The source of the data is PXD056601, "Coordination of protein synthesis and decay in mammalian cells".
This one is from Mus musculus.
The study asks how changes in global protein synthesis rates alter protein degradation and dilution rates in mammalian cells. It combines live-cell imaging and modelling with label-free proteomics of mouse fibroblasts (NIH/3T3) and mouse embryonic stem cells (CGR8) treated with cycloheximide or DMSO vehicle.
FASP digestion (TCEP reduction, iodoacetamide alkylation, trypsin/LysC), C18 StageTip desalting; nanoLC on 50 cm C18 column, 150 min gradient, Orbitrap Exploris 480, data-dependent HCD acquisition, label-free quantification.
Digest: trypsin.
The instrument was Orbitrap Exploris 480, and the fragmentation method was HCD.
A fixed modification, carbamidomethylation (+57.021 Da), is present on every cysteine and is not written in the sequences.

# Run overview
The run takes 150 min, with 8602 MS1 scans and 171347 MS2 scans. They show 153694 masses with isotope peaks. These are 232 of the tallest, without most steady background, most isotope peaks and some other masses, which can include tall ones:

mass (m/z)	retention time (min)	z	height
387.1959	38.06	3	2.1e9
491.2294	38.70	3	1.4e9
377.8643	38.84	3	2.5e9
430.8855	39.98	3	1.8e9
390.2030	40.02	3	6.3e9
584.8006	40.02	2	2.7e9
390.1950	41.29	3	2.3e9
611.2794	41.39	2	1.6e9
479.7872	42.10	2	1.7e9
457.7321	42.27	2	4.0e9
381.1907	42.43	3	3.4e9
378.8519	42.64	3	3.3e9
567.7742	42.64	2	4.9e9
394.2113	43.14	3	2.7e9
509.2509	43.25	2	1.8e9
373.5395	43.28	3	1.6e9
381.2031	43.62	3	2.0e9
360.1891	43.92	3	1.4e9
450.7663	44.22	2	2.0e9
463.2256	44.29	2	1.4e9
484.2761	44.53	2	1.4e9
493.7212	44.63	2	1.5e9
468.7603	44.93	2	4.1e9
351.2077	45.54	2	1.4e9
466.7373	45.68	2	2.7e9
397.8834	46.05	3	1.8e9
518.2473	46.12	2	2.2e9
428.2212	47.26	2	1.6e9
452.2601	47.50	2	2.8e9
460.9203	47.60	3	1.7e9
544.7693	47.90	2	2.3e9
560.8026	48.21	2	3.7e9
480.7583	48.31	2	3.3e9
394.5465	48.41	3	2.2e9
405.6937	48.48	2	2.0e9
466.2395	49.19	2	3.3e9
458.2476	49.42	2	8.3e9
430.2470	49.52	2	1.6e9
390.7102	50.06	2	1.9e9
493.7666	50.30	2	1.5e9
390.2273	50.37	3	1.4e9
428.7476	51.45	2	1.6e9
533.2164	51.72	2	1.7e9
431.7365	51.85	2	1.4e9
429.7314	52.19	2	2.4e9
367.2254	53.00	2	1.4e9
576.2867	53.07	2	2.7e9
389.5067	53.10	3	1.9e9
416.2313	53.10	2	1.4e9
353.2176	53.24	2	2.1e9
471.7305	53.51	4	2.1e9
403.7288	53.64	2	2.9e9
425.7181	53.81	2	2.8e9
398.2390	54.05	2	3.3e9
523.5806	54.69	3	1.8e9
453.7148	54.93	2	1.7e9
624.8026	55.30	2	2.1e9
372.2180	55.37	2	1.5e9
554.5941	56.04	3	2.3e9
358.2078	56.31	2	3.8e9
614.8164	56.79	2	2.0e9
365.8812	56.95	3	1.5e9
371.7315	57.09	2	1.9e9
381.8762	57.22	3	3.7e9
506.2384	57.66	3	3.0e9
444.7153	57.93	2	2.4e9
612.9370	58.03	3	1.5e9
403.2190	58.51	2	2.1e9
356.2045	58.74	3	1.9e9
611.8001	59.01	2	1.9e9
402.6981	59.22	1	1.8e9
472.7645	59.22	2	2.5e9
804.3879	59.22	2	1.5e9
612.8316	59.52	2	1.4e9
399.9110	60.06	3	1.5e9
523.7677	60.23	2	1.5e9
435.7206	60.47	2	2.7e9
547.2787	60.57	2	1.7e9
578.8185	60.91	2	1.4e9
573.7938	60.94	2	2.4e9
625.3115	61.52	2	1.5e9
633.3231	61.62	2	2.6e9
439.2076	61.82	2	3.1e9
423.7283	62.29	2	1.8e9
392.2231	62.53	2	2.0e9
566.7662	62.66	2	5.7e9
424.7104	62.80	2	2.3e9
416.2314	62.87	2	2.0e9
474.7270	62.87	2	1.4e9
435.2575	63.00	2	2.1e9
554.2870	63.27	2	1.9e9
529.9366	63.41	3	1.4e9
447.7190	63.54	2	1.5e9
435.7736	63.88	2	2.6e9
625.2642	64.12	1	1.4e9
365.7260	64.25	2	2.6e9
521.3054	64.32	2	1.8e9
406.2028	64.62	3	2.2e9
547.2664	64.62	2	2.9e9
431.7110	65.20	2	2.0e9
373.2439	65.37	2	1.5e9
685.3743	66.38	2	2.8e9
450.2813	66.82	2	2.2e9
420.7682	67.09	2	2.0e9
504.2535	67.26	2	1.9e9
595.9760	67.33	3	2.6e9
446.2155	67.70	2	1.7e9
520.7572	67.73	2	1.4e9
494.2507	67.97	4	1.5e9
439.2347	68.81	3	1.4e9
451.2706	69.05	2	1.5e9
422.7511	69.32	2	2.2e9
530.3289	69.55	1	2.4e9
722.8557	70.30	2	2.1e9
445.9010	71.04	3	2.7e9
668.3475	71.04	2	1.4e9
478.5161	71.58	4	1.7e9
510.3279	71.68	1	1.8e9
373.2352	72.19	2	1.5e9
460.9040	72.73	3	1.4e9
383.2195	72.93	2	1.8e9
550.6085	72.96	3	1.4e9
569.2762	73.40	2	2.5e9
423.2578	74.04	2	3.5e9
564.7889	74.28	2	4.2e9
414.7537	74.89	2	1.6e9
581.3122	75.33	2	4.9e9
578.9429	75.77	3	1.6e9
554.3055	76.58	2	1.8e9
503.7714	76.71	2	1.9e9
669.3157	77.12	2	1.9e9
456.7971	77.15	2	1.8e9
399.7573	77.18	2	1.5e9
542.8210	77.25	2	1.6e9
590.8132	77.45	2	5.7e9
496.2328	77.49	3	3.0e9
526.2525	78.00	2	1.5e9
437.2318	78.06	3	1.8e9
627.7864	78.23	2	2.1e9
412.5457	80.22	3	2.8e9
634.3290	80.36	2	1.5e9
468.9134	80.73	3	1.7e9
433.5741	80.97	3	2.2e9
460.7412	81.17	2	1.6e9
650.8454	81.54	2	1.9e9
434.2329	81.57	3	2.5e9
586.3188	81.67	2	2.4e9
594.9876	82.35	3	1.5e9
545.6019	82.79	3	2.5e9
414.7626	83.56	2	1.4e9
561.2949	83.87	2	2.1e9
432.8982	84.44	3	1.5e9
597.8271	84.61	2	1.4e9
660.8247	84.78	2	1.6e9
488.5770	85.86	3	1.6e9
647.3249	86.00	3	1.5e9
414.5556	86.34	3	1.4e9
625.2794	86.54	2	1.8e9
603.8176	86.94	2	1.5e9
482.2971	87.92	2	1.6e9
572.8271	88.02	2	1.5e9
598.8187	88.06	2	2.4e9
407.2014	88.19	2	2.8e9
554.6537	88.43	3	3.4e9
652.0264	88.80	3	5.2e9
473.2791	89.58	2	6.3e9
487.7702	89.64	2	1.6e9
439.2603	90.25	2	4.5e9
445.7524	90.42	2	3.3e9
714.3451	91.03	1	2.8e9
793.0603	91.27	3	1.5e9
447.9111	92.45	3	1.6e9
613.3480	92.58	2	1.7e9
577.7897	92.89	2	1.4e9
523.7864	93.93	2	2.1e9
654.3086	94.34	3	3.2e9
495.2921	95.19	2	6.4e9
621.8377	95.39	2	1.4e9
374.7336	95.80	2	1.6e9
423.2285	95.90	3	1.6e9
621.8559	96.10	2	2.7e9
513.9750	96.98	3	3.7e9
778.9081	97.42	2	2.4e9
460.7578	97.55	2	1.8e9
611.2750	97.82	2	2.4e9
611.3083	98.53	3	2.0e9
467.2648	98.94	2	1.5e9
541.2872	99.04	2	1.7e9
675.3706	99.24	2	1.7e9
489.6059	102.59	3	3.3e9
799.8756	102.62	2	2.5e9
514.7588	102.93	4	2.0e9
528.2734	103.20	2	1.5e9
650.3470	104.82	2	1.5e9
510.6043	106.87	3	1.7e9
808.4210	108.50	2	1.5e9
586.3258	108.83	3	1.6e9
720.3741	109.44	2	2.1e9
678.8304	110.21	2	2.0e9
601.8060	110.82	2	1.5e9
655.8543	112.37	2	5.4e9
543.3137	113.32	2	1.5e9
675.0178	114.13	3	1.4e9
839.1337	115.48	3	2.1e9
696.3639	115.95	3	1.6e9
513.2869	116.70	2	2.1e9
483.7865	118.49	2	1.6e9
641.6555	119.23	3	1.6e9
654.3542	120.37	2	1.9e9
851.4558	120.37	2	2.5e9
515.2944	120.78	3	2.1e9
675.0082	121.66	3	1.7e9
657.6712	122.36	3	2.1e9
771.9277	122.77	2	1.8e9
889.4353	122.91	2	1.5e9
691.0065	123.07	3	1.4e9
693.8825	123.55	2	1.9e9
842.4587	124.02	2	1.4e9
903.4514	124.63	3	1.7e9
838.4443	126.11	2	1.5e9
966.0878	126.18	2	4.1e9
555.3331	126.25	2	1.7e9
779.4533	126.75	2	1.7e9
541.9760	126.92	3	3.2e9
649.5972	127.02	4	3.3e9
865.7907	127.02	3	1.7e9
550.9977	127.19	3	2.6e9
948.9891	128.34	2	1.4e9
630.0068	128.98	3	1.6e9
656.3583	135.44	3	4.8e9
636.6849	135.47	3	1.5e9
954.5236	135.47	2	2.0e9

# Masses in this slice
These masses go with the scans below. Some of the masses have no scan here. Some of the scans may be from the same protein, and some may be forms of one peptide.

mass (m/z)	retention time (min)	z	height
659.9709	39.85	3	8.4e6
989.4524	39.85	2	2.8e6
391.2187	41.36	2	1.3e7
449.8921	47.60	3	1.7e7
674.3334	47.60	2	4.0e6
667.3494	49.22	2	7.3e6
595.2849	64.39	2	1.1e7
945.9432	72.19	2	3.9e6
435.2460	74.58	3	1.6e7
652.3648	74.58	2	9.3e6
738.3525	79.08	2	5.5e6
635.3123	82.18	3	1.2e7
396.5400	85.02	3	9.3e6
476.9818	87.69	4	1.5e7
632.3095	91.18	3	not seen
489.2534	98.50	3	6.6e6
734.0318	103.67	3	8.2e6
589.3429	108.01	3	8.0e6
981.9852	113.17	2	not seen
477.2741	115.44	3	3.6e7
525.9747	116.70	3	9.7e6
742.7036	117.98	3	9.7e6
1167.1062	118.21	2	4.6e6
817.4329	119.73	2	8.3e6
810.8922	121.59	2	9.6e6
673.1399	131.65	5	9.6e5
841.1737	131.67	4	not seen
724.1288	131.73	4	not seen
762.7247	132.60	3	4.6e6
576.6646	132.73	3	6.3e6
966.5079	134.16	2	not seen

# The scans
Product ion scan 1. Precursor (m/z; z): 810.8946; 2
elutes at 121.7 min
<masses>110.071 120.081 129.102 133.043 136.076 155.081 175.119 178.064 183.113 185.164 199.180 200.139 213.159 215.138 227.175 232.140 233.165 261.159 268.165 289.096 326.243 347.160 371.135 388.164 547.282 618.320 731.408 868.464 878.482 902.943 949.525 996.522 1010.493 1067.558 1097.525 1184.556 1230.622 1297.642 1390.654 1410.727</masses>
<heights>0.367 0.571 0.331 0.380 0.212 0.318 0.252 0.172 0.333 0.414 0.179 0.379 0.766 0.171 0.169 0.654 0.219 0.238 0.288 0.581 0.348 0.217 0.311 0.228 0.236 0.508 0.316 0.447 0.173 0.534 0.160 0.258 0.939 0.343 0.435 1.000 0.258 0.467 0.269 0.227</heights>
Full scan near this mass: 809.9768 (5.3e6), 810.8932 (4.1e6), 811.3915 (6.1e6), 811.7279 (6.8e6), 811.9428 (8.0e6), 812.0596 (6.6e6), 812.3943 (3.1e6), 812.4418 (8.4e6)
Peak assignments: y1 at 175.119; y8 at 878.482; y9 at 949.525; imm F at 120.081
Top candidate: ADDAPAMAAGFPFALR
ID confidence: toss-up
Source protein: CCAAT/enhancer-binding protein beta (Cebpb, P28033), if the peptide is right

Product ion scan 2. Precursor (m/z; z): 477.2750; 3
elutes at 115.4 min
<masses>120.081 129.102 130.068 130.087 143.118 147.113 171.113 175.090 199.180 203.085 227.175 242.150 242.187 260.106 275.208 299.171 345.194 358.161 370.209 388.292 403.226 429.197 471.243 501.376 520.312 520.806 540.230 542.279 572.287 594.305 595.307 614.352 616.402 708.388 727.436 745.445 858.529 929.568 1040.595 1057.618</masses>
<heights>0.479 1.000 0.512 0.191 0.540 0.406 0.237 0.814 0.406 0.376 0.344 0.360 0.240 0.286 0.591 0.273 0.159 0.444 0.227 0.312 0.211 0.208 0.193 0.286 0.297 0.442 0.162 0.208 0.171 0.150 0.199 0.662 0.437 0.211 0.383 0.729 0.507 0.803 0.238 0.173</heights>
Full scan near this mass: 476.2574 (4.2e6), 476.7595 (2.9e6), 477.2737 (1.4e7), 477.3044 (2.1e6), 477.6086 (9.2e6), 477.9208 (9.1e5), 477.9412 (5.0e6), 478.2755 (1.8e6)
Peak assignments: y1 at 147.113; y2 at 275.208; y3 at 388.292; y4 at 501.376; y5 at 616.402; y6 at 745.445; y7 at 858.529; y8 at 929.568; y9 at 1057.618; b2 at 203.085; b3 at 260.106; b6 at 572.287; y1-H2O at 129.102; y1-NH3 at 130.087; y6-H2O at 727.436; y9-NH3 at 1040.595; y9-H2O 2+ at 520.312; y9-NH3 2+ at 520.806; a2 at 175.090; GL-CO internal at 143.118; GL internal at 171.113; II-CO internal at 199.180; II internal at 227.175; LQ internal at 242.150; IK internal at 242.187; GLQ internal at 299.171; LED internal at 358.161; AGLQ internal at 370.209; ALED internal at 429.197; LEDI internal at 471.243
Top candidate: MAGLQALEDIIKK
ID confidence: near certain
Source protein: HEAT repeat-containing protein 5B (Heatr5b, Q8C547)

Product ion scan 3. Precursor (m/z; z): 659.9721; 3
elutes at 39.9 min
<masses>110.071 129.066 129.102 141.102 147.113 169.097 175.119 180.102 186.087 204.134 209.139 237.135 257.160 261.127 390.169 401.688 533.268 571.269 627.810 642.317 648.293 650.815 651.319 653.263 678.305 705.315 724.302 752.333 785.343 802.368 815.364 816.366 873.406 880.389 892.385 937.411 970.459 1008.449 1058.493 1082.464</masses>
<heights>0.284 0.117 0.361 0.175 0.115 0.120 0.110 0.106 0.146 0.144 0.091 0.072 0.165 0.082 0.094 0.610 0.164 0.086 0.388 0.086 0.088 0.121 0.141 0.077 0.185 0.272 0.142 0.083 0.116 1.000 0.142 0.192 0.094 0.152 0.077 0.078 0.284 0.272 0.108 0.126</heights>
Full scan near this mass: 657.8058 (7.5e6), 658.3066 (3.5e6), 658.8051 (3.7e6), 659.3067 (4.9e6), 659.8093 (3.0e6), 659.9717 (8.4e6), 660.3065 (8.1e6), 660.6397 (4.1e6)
Peak assignments: y1 at 147.113; y2 at 204.134; y5 at 533.268; y6 at 648.293; y7 at 705.315; y8 at 802.368; y8 2+ at 401.688; y9 at 873.406; y10 at 970.459; b2 at 129.066; b3 at 186.087; b8 at 752.333; b9 at 880.389; b10 at 937.411; b11 at 1008.449; y1-H2O at 129.102; y8-NH3 at 785.343; AP-CO internal at 141.102; AP internal at 169.097; imm H at 110.071
Top candidate: GAGVNSEHQGAPAPGDSNQGK
ID confidence: near certain
Source protein: Serum response factor-binding protein 1 (Srfbp1, Q9CZ91)

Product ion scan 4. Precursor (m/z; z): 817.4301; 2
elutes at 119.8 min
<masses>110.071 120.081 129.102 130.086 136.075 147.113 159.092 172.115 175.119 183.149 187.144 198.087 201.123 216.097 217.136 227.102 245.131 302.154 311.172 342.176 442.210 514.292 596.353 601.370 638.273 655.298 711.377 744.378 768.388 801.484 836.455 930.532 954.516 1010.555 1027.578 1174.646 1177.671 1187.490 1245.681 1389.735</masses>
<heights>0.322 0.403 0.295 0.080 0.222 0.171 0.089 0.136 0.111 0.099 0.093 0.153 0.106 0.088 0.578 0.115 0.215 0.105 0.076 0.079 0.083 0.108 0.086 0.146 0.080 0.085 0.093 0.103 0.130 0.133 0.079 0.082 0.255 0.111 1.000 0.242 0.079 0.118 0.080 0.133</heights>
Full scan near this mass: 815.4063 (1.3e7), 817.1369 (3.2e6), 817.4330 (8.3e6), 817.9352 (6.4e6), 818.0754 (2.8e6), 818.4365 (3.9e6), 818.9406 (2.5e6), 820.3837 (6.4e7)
Peak assignments: y1 at 147.113; y5 at 601.370; y7 at 801.484; y8 at 930.532; y9 at 1027.578; y9 2+ at 514.292; y10 at 1174.646; y11 at 1245.681; y13 at 1389.735; b2 at 245.131; b3 at 302.154; y1-H2O at 129.102; y1-NH3 at 130.086; y9-NH3 at 1010.555; b5-H2O at 442.210; a2 at 217.136; GSA-H2O internal at 198.087; TV internal at 201.123; GSA internal at 216.097; PE internal at 227.102; NNL internal at 342.176; imm F at 120.081
Top candidate: MLGSAFPETVNNLLK
ID confidence: near certain
Source protein: HEAT repeat-containing protein 5B (Heatr5b, Q8C547)

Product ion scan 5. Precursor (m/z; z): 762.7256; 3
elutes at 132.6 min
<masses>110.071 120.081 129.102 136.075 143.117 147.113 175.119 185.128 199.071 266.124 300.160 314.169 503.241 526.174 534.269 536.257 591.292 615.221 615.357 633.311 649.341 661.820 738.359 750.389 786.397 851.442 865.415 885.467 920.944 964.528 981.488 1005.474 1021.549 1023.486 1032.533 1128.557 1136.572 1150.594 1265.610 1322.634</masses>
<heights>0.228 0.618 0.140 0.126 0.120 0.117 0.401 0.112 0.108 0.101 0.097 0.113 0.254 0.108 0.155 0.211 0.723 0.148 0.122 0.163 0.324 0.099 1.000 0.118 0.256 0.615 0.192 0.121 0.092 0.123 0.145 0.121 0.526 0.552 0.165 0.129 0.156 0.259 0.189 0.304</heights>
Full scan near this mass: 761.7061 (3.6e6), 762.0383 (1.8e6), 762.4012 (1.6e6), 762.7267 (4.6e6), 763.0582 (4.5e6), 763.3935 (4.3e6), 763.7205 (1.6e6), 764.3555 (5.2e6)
Peak assignments: y1 at 175.119; y4 at 534.269; y5 at 591.292; y6 at 738.359; y7 at 851.442; y8 at 964.528; y9 at 1021.549; y10 at 1150.594; b2 at 266.124; b5 at 536.257; b6 at 649.341; b7 at 750.389; b8 at 865.415; b10 at 1023.486; b11 at 1136.572; b12 at 1265.610; b12 2+ at 633.311; b13 at 1322.634; b13 2+ at 661.820; b10-H2O at 1005.474; b10-H2O 2+ at 503.241; imm H at 110.071; imm F at 120.081
Top candidate: HQGVNITDTGLEGLLFGMLDR
ID confidence: near certain
Source protein: HEAT repeat-containing protein 5B (Heatr5b, Q8C547)

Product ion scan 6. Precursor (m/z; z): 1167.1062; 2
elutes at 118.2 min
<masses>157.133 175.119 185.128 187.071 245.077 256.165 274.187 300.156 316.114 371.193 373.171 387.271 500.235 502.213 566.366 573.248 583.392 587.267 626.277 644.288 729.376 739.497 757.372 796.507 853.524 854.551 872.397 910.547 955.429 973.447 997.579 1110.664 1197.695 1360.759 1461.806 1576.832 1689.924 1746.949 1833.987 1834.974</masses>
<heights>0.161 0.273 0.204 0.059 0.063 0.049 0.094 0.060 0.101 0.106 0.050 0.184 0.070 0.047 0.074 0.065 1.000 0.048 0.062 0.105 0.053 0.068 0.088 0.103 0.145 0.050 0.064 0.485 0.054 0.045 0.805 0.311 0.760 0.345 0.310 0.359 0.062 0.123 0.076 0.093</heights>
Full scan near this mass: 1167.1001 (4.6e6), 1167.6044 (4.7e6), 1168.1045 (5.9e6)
Peak assignments: y1 at 175.119; y2 at 274.187; y3 at 387.271; y5 at 583.392; y8 at 796.507; y9 at 853.524; y10 at 910.547; y11 at 997.579; y12 at 1110.664; y13 at 1197.695; y14 at 1360.759; y15 at 1461.806; y16 at 1576.832; y17 at 1689.924; y18 at 1746.949; b2 at 185.128; b3 at 256.165; b4 at 371.193; b5 at 500.235; b6 at 587.267; b7 at 644.288; b8 at 757.372; b9 at 872.397; b10 at 973.447; y5-NH3 at 566.366; b7-H2O at 626.277; b10-H2O at 955.429; a2 at 157.133; a8 at 729.376; AD internal at 187.071; DE internal at 245.077; LAD internal at 300.156; ADE internal at 316.114; SGLD internal at 373.171
Top candidate: ALADESGLDTYSLSGGGGVPVLVR
ID confidence: near certain
Source protein: Alpha-N-acetylglucosaminidase (Naglu, O88325)

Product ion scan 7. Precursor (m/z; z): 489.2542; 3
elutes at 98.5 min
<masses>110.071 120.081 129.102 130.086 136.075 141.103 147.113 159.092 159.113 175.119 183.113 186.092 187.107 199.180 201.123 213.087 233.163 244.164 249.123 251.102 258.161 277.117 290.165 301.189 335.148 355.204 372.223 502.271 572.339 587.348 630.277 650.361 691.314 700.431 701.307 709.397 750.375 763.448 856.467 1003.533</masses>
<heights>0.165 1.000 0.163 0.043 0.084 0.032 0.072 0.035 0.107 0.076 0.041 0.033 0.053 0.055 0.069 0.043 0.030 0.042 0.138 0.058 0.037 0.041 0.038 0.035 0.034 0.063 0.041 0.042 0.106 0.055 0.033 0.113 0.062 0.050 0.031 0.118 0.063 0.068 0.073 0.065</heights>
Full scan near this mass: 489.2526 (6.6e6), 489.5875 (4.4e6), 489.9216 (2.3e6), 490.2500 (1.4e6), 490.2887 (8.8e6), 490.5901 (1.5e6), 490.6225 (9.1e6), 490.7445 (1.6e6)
Peak assignments: y1 at 147.113; y2 at 244.164; y3 at 301.189; y4 at 372.223; y6 at 572.339; y7 at 709.397; y7 2+ at 355.204; y8 at 856.467; y9 at 1003.533; y9 2+ at 502.271; b2 at 277.117; y1-H2O at 129.102; y1-NH3 at 130.086; a2 at 249.123; SV-CO internal at 159.113; SL-H2O internal at 183.113; SV internal at 187.107; SL internal at 201.123; imm H at 110.071; imm F at 120.081
Top candidate: FESVFFHSLAGPK
ID confidence: near certain
Source protein: Serum response factor-binding protein 1 (Srfbp1, Q9CZ91)

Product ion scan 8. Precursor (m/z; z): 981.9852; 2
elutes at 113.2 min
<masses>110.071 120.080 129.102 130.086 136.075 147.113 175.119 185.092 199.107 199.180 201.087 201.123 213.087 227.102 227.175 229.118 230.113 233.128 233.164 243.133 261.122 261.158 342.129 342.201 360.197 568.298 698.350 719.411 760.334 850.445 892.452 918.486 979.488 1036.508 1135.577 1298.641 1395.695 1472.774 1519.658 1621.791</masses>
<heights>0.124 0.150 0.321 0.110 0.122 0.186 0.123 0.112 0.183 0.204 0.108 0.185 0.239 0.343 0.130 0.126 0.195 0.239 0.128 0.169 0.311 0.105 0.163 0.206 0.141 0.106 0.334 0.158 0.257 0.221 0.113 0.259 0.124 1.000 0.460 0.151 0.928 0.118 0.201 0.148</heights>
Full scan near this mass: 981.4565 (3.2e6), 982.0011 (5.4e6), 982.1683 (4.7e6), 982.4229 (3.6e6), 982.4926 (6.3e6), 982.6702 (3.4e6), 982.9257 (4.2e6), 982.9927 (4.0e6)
Peak assignments: y1 at 175.119; y7 at 719.411; y8 at 850.445; y9 at 979.488; y10 at 1036.508; y11 at 1135.577; y12 at 1298.641; y13 at 1395.695; y13 2+ at 698.350; y15 at 1621.791; b2 at 227.175; b3 at 342.201; b5 at 568.298; a2 at 199.180; DP-CO internal at 185.092; PE-CO internal at 199.107; LD-CO internal at 201.123; DP internal at 213.087; PE internal at 227.102; LD internal at 229.118; PY-CO internal at 233.128; PY internal at 261.122; DPE internal at 342.129; imm Y at 136.075
Top candidate: LLDPEPYVGEMSTATLAR
ID confidence: very likely
Source protein: Cullin-associated NEDD8-dissociated protein 2 (Cand2, Q6ZQ73)

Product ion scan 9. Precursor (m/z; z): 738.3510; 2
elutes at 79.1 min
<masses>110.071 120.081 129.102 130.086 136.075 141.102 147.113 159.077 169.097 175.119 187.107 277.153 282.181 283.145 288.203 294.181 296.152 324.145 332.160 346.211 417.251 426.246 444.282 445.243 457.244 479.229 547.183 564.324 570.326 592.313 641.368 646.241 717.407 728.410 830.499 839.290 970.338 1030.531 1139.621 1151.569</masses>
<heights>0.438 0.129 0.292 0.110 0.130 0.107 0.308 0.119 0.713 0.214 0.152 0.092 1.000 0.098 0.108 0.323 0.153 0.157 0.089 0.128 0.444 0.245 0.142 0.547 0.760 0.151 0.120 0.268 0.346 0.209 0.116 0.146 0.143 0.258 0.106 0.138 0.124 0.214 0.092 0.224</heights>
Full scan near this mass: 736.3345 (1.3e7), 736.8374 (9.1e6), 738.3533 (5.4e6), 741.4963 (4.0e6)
Peak assignments: y1 at 147.113; y3 at 346.211; y6 at 728.410; b2 at 159.077; y1-H2O at 129.102; y1-NH3 at 130.086
Top candidate: SALNSCDPWVQAK
ID confidence: very likely
Source protein: HEAT repeat-containing protein 5B (Heatr5b, Q8C547)

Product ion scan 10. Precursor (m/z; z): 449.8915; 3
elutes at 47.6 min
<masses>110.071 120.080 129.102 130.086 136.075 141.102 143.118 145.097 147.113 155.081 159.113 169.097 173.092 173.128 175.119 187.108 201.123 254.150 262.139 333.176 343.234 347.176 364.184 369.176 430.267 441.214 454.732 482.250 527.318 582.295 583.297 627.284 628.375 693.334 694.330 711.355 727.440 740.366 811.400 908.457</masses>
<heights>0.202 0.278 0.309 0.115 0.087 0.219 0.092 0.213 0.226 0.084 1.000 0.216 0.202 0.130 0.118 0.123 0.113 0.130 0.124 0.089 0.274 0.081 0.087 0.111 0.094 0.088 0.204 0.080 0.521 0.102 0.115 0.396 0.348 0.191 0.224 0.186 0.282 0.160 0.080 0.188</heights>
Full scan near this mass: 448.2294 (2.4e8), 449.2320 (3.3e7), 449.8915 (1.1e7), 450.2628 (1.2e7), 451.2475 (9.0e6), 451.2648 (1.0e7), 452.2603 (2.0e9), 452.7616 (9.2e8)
Peak assignments: y1 at 175.119; y5 at 627.284; y6 at 740.366; y7 at 811.400; y8 at 908.457; y8 2+ at 454.732; b2 at 169.097; a2 at 141.102; PAAE internal at 369.176; imm H at 110.071
Top candidate: APAAEPAIGEHER
ID confidence: near certain
Source protein: CCAAT/enhancer-binding protein beta (Cebpb, P28033)

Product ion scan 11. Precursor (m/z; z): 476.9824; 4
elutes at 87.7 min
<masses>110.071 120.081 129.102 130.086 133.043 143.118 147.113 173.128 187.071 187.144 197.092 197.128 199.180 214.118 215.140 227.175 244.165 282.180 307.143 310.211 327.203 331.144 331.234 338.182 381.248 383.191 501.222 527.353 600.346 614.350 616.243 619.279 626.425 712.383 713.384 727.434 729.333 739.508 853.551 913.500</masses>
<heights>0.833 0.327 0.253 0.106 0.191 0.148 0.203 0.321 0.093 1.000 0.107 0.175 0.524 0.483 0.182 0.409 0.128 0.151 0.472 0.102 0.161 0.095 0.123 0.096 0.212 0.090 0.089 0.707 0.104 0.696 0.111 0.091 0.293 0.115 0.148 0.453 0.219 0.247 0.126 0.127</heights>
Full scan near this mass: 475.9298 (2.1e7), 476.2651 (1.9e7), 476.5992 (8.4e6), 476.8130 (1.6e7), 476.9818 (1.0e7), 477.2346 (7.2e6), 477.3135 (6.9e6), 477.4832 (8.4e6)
Peak assignments: y1 at 147.113; y2 at 307.143; y4 at 501.222; y5 at 616.243; y6 at 729.333; y1-H2O at 129.102; y1-NH3 at 130.086; imm H at 110.071; imm F at 120.081; imm C(cam) at 133.043
Top candidate: DGQVHLFEHILN(+0.98)GHCK
ID confidence: very likely
Source protein: WD repeat-containing protein 43 (Wdr43, Q6ZQL4)

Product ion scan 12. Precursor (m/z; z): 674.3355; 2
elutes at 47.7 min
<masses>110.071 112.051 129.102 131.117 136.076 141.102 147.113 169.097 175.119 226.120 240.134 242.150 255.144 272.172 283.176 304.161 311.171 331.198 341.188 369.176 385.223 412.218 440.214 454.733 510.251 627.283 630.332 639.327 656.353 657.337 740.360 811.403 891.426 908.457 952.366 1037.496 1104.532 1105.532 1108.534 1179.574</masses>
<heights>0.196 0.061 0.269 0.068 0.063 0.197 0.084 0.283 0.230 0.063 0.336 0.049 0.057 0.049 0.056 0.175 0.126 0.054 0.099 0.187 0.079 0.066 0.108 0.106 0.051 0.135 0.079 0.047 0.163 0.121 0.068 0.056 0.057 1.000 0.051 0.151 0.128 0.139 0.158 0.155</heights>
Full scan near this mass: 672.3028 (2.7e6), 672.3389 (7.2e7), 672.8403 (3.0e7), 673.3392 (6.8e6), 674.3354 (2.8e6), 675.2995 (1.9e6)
Same neutral mass as scan 10, in a different charge state and at about the same time. Shared peaks include that scan's b2, y1, y5, y6, y7, y8 and y8 2+.
Peak assignments: y1 at 175.119; y2 at 304.161; y5 at 627.283; y6 at 740.360; y7 at 811.403; y8 at 908.457; y8 2+ at 454.733; y9 at 1037.496; y10 at 1108.534; y11 at 1179.574; b2 at 169.097; b3 at 240.134; b4 at 311.171; b5 at 440.214; y8-NH3 at 891.426; y9-H2O 2+ at 510.251; a2 at 141.102; a4 at 283.176; a5 at 412.218; AIG internal at 242.150; PAAE internal at 369.176; imm H at 110.071
Top candidate: APAAEPAIGEHER
ID confidence: near certain
Source protein: CCAAT/enhancer-binding protein beta (Cebpb, P28033)

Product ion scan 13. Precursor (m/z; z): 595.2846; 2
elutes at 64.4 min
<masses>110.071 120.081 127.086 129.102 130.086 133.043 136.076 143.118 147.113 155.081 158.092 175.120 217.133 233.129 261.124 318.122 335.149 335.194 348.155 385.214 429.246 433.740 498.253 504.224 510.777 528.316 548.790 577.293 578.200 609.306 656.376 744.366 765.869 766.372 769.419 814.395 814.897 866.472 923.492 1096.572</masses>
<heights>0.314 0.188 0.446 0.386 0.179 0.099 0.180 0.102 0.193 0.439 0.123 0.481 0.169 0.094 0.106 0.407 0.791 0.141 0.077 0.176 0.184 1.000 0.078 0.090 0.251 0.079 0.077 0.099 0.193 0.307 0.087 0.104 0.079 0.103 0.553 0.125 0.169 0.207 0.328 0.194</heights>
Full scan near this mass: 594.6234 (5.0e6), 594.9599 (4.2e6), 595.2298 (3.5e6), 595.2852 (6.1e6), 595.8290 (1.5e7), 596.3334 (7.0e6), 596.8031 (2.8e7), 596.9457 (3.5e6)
Peak assignments: y1 at 147.113; y1-H2O at 129.102; y1-NH3 at 130.086; a2 at 217.133; imm H at 110.071; imm F at 120.081
Top candidate: PFQQHEFEK
ID confidence: long shot
Next best: PVREDEESTK, long shot
The evidence is split between these peptides.
Source protein: Alpha-N-acetylglucosaminidase (Naglu, O88325), if the peptide is right

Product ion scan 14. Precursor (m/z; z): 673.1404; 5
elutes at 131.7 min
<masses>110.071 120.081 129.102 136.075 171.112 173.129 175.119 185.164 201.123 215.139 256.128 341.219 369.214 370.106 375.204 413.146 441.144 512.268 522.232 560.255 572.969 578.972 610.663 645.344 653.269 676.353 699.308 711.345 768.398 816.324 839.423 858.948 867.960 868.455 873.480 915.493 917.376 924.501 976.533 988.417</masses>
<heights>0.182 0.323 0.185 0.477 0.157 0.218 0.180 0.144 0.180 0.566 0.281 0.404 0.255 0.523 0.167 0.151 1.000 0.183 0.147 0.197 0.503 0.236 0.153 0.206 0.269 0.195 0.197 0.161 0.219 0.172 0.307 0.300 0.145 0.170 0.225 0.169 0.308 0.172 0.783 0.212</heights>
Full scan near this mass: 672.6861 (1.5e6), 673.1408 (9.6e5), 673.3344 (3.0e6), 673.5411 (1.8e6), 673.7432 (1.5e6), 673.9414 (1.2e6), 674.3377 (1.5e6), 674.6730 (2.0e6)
Peak assignments: y1 at 175.119; y4 at 522.232; y5 at 653.269; y6 at 816.324; y7 at 917.376; y8 at 988.417; b12 2+ at 711.345; b13 3+ at 512.268; b15 2+ at 867.960; b15 3+ at 578.972; b16 2+ at 924.501; y12-H2O 2+ at 699.308; b15-H2O 2+ at 858.948; b16-H2O 2+ at 915.493; LIN internal at 341.219; imm H at 110.071; imm Y at 136.075; b15 2+ 13C at 868.455
Top candidate: HDLINQLQHNHALVTLVAENLATYMESMR
ID confidence: very likely
Source protein: Ubiquitin carboxyl-terminal hydrolase 9X (Usp9x, P70398)

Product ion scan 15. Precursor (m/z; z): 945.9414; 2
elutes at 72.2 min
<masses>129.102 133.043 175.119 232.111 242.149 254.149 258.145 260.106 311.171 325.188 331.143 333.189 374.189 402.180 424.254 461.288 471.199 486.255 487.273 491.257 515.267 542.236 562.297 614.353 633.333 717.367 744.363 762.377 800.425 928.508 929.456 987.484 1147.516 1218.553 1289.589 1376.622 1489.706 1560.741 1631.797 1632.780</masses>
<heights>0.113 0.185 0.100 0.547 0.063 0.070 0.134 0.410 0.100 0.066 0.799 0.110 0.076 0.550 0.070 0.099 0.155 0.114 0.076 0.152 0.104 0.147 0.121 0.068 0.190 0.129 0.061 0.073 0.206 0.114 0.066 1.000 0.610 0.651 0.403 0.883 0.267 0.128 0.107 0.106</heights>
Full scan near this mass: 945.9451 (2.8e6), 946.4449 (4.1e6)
Peak assignments: y1 at 175.119; y3 at 333.189; y5 at 491.257; y6 at 562.297; y7 at 633.333; y8 at 762.377; y10 at 987.484; y11 at 1147.516; y12 at 1218.553; y13 at 1289.589; y14 at 1376.622; y15 at 1489.706; y16 at 1560.741; b2 at 260.106; b3 at 331.143; b4 at 402.180; b5 at 515.267; b8 at 744.363; a1 at 133.043; a2 at 232.111; a5 at 487.273; VAA internal at 242.149
Top candidate: CVAALSAACPQEAAGTASR
ID confidence: near certain
Source protein: Cullin-associated NEDD8-dissociated protein 2 (Cand2, Q6ZQ73)

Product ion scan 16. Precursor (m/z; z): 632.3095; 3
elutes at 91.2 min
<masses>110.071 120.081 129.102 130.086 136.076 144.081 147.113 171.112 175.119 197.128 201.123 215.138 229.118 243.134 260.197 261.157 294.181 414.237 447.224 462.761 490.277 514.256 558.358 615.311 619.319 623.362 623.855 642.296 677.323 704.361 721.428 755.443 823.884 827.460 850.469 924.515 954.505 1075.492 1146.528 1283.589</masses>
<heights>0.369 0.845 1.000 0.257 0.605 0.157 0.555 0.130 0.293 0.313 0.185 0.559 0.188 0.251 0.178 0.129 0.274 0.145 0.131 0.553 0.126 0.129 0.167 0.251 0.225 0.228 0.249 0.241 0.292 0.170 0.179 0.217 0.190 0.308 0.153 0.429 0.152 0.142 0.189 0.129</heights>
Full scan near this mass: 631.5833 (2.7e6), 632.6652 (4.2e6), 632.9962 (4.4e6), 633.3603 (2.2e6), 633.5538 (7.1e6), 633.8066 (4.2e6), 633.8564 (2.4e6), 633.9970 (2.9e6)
Peak assignments: none made
Top candidate: no confident match

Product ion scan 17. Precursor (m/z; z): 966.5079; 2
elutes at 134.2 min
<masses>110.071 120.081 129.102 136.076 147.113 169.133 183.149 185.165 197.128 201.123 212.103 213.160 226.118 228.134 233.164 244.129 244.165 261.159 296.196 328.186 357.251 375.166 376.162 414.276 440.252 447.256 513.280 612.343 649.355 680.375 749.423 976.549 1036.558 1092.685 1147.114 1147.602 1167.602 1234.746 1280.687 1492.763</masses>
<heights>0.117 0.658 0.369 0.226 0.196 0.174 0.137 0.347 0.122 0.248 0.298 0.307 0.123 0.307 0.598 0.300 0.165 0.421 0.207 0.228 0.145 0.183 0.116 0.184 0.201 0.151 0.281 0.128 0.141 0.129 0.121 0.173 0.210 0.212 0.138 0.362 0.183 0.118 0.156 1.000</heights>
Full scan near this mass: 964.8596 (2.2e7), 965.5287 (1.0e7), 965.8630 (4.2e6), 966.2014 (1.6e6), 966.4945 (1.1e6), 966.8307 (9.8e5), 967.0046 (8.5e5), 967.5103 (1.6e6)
Peak assignments: y6 at 680.375; y9 at 1036.558; y10 at 1167.602; y11 at 1280.687; y13 at 1492.763; b2 at 244.129; b4 at 440.252; b2-H2O at 226.118; imm F at 120.081
Top candidate: KDPVPDLMAWVSSFAIR
ID confidence: very likely
Source protein: Alpha-N-acetylglucosaminidase (Naglu, O88325)

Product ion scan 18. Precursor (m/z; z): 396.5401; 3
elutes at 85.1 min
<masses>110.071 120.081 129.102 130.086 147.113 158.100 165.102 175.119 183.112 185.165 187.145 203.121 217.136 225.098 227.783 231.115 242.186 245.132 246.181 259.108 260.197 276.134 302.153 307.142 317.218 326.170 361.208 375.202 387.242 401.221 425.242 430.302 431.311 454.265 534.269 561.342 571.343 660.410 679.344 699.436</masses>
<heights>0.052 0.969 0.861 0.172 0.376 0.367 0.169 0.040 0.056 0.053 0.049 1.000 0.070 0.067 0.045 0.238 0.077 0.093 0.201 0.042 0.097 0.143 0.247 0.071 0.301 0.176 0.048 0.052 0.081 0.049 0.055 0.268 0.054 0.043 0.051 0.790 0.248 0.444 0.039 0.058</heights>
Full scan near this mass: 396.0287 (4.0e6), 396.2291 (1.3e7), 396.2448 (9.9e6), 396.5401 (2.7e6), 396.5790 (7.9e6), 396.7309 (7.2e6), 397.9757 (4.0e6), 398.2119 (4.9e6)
Peak assignments: y1 at 147.113; y2 at 307.142; y4 2+ at 276.134; y1-H2O at 129.102; y1-NH3 at 130.086; b2-H2O at 183.112; imm H at 110.071
Top candidate: LSHWLMLCK
ID confidence: very likely
Source protein: HEAT repeat-containing protein 5B (Heatr5b, Q8C547)
Further peaks fit a co-eluting peptide: MVMLGLK/2 at m/z 396.23, with b2 at 231.115; y2 at 260.197; y3 at 317.218; y4 at 430.302; y5 at 561.342; y6 at 660.410

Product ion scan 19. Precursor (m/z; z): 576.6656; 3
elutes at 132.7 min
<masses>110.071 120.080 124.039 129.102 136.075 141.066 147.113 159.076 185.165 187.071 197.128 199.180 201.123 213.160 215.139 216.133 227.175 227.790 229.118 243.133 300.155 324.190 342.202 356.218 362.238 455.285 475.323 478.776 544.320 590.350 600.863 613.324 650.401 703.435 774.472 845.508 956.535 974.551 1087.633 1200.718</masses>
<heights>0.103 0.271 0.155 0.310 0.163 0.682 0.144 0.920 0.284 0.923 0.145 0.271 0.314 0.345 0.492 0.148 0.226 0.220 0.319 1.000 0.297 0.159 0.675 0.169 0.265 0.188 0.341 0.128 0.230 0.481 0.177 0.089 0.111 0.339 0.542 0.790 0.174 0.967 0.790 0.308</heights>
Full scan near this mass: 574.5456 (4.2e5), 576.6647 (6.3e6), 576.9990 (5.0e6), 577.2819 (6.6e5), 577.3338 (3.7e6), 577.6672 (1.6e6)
Peak assignments: y1 at 147.113; y3 at 362.238; y4 at 475.323; y5 at 590.350; y6 at 703.435; y7 at 774.472; y8 at 845.508; y9 at 974.551; y10 at 1087.633; y10 2+ at 544.320; y11 at 1200.718; y11 2+ at 600.863; y12 2+ at 650.401; b2 at 187.071; b3 at 300.155; y1-H2O at 129.102; y9-H2O at 956.535; y9-H2O 2+ at 478.776; a2 at 159.076; VL-CO internal at 185.165; LL-CO internal at 199.180; LS internal at 201.123; VL internal at 213.160; EL-CO internal at 215.139; SK internal at 216.133; LL internal at 227.175; EV internal at 229.118; EL internal at 243.133; LEV-H2O internal at 324.190; LEV internal at 342.202; LLE internal at 356.218; LEVL internal at 455.285
Top candidate: GELEVLLEAAIDLSKK
ID confidence: near certain
Source protein: Ubiquitin carboxyl-terminal hydrolase 9X (Usp9x, P70398)

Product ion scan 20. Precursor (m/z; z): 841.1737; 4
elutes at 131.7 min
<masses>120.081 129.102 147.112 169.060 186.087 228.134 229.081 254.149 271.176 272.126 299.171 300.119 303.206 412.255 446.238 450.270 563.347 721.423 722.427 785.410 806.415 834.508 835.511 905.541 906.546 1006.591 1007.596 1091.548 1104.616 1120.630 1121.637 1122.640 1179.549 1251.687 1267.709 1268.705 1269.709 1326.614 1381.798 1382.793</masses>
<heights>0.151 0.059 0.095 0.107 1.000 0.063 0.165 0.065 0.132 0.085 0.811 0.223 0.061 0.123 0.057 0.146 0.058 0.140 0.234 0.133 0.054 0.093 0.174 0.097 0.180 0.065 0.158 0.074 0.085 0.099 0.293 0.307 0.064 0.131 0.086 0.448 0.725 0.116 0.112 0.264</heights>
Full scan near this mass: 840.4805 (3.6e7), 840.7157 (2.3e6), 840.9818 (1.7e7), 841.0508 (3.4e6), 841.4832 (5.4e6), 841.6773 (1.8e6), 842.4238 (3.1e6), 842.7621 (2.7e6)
Peak assignments: none made
Top candidate: HDLINQLQHNHALVTLVAENLATYMESMR
ID confidence: toss-up
Source protein: Ubiquitin carboxyl-terminal hydrolase 9X (Usp9x, P70398), if the peptide is right
Further peaks fit a co-eluting peptide: ANIIFNTALGTIFGVK/2 at m/z 839.98, with y1 at 147.112; b2 at 186.087; b3 at 299.171; b4 at 412.255; y4 at 450.270; y7 at 721.423; y8 at 834.508; y9 at 905.541; y10 at 1006.591; y11 at 1120.630; y12 at 1267.709

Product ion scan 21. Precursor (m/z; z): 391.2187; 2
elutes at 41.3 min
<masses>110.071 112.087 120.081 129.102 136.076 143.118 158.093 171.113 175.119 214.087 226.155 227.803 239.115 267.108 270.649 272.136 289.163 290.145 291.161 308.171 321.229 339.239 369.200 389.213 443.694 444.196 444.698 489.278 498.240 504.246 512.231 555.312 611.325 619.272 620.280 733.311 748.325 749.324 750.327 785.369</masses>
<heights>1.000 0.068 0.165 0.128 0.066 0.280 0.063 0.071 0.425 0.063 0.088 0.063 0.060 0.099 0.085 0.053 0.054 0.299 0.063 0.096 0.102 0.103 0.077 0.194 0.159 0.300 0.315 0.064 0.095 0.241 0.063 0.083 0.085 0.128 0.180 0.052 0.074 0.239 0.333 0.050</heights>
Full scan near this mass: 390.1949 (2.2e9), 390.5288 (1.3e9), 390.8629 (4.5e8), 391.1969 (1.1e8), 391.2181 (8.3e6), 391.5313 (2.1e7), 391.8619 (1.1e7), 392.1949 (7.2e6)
Peak assignments: y1 at 175.119; y2 at 290.145; y4 2+ at 270.649; y5 at 611.325; b2 at 171.113; y1-NH3 at 158.093; y2-H2O at 272.136; a2 at 143.118; imm H at 110.071; imm R-NH3 at 112.087
Top candidate: LGAHLDR
ID confidence: very likely
Source protein: Cullin-associated NEDD8-dissociated protein 2 (Cand2, Q6ZQ73) (or a close relative)
Further peaks fit a co-eluting peptide: KPITDDDVDR/3 at m/z 391.86, with b2 at 226.155; b3 at 339.239; y3 at 389.213; b5 at 555.312; y5 at 619.272; b7 at 785.369

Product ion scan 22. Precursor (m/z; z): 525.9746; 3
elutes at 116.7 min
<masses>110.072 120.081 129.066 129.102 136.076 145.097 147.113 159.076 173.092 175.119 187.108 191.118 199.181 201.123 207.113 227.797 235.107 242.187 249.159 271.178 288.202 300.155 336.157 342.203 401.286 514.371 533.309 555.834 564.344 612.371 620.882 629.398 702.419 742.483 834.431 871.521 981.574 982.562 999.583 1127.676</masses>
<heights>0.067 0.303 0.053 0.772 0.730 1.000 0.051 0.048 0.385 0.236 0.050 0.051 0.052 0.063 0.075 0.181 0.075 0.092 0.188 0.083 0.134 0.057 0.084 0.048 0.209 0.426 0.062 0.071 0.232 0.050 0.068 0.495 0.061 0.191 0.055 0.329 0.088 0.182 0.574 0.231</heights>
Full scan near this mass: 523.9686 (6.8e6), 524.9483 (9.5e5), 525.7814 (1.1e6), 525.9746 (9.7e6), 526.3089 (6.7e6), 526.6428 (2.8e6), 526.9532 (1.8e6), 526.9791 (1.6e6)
Peak assignments: y1 at 175.119; y2 at 288.202; y3 at 401.286; y4 at 514.371; y5 at 629.398; y6 at 742.483; y7 at 871.521; y8 at 999.583; y9 at 1127.676; y9 2+ at 564.344; y10 2+ at 620.882; y11 2+ at 702.419; b2 at 173.092; b3 at 336.157; b7 at 834.431; y2-NH3 at 271.178; y5-NH3 at 612.371; y8-H2O at 981.574; y8-NH3 at 982.562; y9-NH3 2+ at 555.834; a2 at 145.097; AY-CO internal at 207.113; AY internal at 235.107; LK internal at 242.187; LDL internal at 342.203; YLKQ internal at 533.309; imm Y at 136.076
Top candidate: TAYLKQELDLLLR
ID confidence: near certain
Source protein: Alpha-N-acetylglucosaminidase (Naglu, O88325)

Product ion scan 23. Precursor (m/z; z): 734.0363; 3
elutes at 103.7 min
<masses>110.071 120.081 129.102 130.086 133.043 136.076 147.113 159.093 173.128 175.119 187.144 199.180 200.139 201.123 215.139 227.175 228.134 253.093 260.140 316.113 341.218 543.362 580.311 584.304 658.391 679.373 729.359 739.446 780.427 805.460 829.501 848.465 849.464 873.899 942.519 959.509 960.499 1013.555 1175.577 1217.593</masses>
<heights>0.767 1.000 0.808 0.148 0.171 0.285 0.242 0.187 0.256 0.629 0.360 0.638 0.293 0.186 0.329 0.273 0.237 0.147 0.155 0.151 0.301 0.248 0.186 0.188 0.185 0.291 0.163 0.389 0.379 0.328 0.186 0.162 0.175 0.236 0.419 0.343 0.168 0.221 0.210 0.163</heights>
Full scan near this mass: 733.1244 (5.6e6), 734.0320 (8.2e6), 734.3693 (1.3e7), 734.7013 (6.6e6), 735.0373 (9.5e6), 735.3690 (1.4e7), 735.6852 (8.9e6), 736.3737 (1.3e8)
Peak assignments: y1 at 175.119; y5 at 543.362; y6 at 658.391; y7 at 805.460; y8 at 942.519; y9 at 1013.555; y13 2+ at 729.359; y15 2+ at 873.899; b2 at 227.175; b3 at 341.218; a2 at 199.180; IN-CO internal at 200.139; IN internal at 228.134; imm H at 110.071; imm F at 120.081; imm C(cam) at 133.043
Top candidate: IINLCENSDQAHFDLALAR
ID confidence: very likely
Source protein: HEAT repeat-containing protein 5B (Heatr5b, Q8C547)

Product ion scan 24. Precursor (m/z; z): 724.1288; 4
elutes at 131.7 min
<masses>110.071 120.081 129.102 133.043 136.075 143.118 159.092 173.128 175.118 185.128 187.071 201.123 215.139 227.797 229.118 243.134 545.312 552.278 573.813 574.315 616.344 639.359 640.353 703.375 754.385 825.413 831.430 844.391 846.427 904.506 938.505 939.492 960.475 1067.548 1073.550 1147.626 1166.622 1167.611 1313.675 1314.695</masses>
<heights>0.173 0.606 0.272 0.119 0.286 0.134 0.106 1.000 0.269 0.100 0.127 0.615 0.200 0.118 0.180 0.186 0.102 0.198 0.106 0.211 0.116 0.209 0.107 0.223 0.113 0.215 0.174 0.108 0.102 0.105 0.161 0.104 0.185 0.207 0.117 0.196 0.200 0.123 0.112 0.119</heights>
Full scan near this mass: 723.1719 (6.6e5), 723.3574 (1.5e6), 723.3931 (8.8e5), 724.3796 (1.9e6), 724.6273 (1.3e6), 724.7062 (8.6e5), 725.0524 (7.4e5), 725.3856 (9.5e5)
Peak assignments: y1 at 175.118; y5 at 639.359; y6 at 754.385; y7 at 825.413; y8 at 938.505; y9 at 1067.548; y10 at 1166.622; y11 at 1313.675; b2 at 201.123; b12-H2O 2+ at 573.813; a2 at 173.128; AL internal at 185.128; AD internal at 187.071; EL-CO internal at 215.139; DL internal at 229.118; EL internal at 243.134; imm H at 110.071; imm F at 120.081; imm C(cam) at 133.043
Top candidate: TVVALGHLAAACSTDLFVELADHLVDR
ID confidence: very likely
Source protein: Cullin-associated NEDD8-dissociated protein 2 (Cand2, Q6ZQ73)

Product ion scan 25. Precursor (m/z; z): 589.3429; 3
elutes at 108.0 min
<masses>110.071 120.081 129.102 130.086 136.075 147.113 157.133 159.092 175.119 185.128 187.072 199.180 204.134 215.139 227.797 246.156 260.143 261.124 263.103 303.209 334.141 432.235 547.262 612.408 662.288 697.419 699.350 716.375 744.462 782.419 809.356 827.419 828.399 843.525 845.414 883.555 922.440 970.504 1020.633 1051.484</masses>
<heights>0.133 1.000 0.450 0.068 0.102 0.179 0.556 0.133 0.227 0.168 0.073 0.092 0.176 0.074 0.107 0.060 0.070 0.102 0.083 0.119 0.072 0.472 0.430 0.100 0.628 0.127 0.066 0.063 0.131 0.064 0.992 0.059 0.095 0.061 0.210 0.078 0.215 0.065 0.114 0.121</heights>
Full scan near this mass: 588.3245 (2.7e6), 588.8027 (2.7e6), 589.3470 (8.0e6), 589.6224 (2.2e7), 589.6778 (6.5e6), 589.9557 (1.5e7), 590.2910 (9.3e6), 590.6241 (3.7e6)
Peak assignments: y1 at 147.113; y2 at 204.134; y6 at 612.408; y9 at 883.555; y10 at 1020.633; y13 2+ at 697.419; b2 at 185.128; b9 at 970.504; y1-H2O at 129.102; y1-NH3 at 130.086; a2 at 157.133; imm H at 110.071; imm Y at 136.075
Top candidate: ALSTPYIHSLAPLVVGK
ID confidence: near certain
Source protein: HEAT repeat-containing protein 5B (Heatr5b, Q8C547)
Further peaks fit a co-eluting peptide: MKLNTQEIFDDWAR/3 at m/z 589.62, with y1 at 175.119; y2 at 246.156; b2 at 260.143; y3 at 432.235; y4 at 547.262; y5 at 662.288; b6 at 716.375; y6 at 809.356; b7 at 845.414; y7 at 922.440; y8 at 1051.484

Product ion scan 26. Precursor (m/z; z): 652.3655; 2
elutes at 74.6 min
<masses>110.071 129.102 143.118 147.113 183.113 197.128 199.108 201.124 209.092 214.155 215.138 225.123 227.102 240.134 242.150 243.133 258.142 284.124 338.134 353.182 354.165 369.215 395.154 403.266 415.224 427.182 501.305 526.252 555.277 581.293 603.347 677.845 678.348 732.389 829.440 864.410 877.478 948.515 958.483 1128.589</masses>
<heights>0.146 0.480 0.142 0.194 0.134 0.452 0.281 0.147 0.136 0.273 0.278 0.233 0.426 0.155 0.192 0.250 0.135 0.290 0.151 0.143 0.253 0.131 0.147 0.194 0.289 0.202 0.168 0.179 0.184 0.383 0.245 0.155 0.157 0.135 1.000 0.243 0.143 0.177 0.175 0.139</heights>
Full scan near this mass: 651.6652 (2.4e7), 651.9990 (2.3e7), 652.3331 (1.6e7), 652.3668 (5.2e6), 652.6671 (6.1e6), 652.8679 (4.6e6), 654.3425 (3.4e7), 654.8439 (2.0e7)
Peak assignments: y1 at 147.113; y4 at 501.305; y7 at 877.478; y8 at 948.515; b2 at 243.133; y1-H2O at 129.102; b2-H2O at 225.123; a2 at 215.138
Top candidate: ELLAFQTPEKK
ID confidence: near certain
Source protein: Ubiquitin carboxyl-terminal hydrolase 9X (Usp9x, P70398)
Further peaks fit a co-eluting peptide: QLEVEPEGLEPEAEKQK/3 at m/z 651.67, with b2 at 242.150; y3 at 403.266; y5 at 603.347; y6 at 732.389; y7 at 829.440; y8 at 958.483; y10 at 1128.589

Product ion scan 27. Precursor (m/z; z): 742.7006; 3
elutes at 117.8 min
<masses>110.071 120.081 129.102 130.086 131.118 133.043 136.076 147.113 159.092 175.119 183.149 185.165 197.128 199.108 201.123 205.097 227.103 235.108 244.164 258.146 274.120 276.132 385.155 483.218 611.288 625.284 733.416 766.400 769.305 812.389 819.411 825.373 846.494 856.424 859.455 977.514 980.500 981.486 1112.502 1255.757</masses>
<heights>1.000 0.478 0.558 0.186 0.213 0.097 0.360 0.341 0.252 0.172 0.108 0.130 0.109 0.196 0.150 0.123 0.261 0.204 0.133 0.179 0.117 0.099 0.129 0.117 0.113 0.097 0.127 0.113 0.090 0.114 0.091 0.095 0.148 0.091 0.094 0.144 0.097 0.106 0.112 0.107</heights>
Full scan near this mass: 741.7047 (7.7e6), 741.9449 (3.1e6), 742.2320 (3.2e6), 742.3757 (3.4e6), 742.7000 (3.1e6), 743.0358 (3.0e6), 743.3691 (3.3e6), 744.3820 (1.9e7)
Peak assignments: y1 at 147.113; y7 at 733.416; y8 at 846.494; y15 2+ at 819.411; b2 at 274.120; b10 at 1112.502; b11 2+ at 625.284; y1-H2O at 129.102; y1-NH3 at 130.086; y2-H2O at 258.146; b15-H2O 2+ at 825.373; imm H at 110.071; imm C(cam) at 133.043
Top candidate: LCSDIHDTLGHMLSSLAVEK
ID confidence: very likely
Source protein: HEAT repeat-containing protein 5B (Heatr5b, Q8C547)

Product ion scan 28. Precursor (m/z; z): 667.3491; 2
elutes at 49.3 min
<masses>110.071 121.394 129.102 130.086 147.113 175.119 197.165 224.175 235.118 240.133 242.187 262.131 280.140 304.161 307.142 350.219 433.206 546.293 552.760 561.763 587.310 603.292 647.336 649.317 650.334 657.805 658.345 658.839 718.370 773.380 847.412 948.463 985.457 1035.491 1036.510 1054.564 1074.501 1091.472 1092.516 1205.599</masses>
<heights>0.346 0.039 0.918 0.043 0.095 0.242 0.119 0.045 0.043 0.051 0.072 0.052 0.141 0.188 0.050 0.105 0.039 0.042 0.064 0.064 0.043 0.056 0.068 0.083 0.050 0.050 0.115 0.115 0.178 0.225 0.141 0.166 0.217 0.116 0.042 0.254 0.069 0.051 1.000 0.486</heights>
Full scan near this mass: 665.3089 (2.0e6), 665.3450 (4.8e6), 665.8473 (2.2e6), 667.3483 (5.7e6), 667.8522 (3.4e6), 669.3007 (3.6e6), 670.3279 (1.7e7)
Peak assignments: y1 at 175.119; y2 at 304.161; y3 at 433.206; y4 at 546.293; y5 at 647.336; y6 at 718.370; y7 at 847.412; y8 at 948.463; y9 at 1035.491; y10 at 1092.516; y11 at 1205.599; y11 2+ at 603.292; b2 at 242.187; y10-H2O at 1074.501; b2-H2O at 224.175; precursor-H2O 2+ at 658.345; precursor-NH3 2+ at 658.839
Top candidate: KLGSTEATIEER
ID confidence: near certain
Source protein: WD repeat-containing protein 43 (Wdr43, Q6ZQL4)

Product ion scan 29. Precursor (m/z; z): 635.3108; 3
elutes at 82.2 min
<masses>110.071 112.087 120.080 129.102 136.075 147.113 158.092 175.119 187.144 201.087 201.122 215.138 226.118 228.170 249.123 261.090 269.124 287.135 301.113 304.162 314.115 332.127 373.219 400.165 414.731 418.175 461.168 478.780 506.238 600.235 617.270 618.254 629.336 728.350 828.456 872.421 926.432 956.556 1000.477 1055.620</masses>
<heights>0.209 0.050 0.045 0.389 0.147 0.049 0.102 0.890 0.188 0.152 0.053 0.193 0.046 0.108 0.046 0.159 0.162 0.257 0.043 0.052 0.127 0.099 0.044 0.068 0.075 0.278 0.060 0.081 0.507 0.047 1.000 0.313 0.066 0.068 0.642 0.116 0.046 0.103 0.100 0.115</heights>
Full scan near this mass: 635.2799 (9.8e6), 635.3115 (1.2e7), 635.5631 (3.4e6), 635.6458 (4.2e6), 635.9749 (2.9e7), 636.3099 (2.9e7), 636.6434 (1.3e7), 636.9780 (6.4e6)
Peak assignments: y1 at 147.113; y6 at 728.350; b3 at 301.113; b5 2+ at 269.124; b8 at 926.432; y1-H2O at 129.102; imm H at 110.071; imm F at 120.080
Top candidate: DGQVHLFEHILNGHCK
ID confidence: very likely
Source protein: WD repeat-containing protein 43 (Wdr43, Q6ZQL4)
Further peaks fit a co-eluting peptide: EVYMGNVIQGGEGQAPTR/3 at m/z 635.97, with y1 at 175.119; y3 at 373.219; y6 at 629.336; y9 at 872.421; y10 at 1000.477

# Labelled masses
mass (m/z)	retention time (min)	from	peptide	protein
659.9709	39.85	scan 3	GAGVNSEHQGAPAPGDSNQGK	Srfbp1
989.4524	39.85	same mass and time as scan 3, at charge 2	GAGVNSEHQGAPAPGDSNQGK	Srfbp1
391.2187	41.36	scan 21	LGAHLDR	Cand2 (or a close relative)
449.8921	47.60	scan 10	APAAEPAIGEHER	Cebpb
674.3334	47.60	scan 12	APAAEPAIGEHER	Cebpb
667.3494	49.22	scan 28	KLGSTEATIEER	Wdr43
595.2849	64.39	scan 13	PFQQHEFEK (only a guess)	Naglu, if the peptide is right
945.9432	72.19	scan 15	CVAALSAACPQEAAGTASR	Cand2
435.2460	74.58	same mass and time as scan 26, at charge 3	ELLAFQTPEKK	Usp9x
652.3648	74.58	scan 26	ELLAFQTPEKK	Usp9x
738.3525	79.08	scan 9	SALNSCDPWVQAK	Heatr5b
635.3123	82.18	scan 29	DGQVHLFEHILNGHCK	Wdr43
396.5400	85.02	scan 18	LSHWLMLCK	Heatr5b
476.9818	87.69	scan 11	DGQVHLFEHILN(+0.98)GHCK	Wdr43
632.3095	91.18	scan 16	no label	-
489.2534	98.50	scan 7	FESVFFHSLAGPK	Srfbp1
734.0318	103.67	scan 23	IINLCENSDQAHFDLALAR	Heatr5b
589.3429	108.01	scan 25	ALSTPYIHSLAPLVVGK	Heatr5b
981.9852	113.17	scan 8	LLDPEPYVGEMSTATLAR	Cand2
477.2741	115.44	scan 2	MAGLQALEDIIKK	Heatr5b
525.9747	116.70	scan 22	TAYLKQELDLLLR	Naglu
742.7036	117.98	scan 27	LCSDIHDTLGHMLSSLAVEK	Heatr5b
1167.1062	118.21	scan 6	ALADESGLDTYSLSGGGGVPVLVR	Naglu
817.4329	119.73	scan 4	MLGSAFPETVNNLLK	Heatr5b
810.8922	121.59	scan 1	ADDAPAMAAGFPFALR (uncertain)	Cebpb, if the peptide is right
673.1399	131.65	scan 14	HDLINQLQHNHALVTLVAENLATYMESMR	Usp9x
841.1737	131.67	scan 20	HDLINQLQHNHALVTLVAENLATYMESMR (uncertain)	Usp9x, if the peptide is right
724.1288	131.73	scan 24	TVVALGHLAAACSTDLFVELADHLVDR	Cand2
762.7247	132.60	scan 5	HQGVNITDTGLEGLLFGMLDR	Heatr5b
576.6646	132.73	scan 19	GELEVLLEAAIDLSKK	Usp9x
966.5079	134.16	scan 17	KDPVPDLMAWVSSFAIR	Naglu

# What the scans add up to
- Scans 2, 4, 5, 9, 18, 23, 25 and 27: 8 peptides of HEAT repeat-containing protein 5B (Heatr5b, Q8C547). These scans cover residues 129-143, 1139-1159, 1165-1193, 1258-1276, 1312-1324, 1890-1902 and 1917-1933 of its 2070 residues.
- Scans 3 and 7: 2 peptides of Serum response factor-binding protein 1 (Srfbp1, Q9CZ91). These scans cover residues 222-242 and 352-364 of its 441 residues.
- Scans 6, 17 and 22: 3 peptides of Alpha-N-acetylglucosaminidase (Naglu, O88325). These scans cover residues 53-76, 463-479 and 579-591 of its 739 residues. Scan 13 may belong here too.
- Scans 8, 15, 21 and 24: 4 peptides of Cullin-associated NEDD8-dissociated protein 2 (Cand2, Q6ZQ73). These scans cover residues 195-221, 252-258, 559-576 and 806-824 of its 1235 residues. 1 of the peptides could also come from a close relative.
- Scans 11, 28 and 29: 2 peptides of WD repeat-containing protein 43 (Wdr43, Q6ZQL4). These scans cover residues 292-307 and 429-440 of its 677 residues.
- Scans 14, 19 and 26: 3 peptides of Ubiquitin carboxyl-terminal hydrolase 9X (Usp9x, P70398). These scans cover residues 92-107, 600-628 and 1436-1446 of its 2559 residues. Scan 20 may belong here too.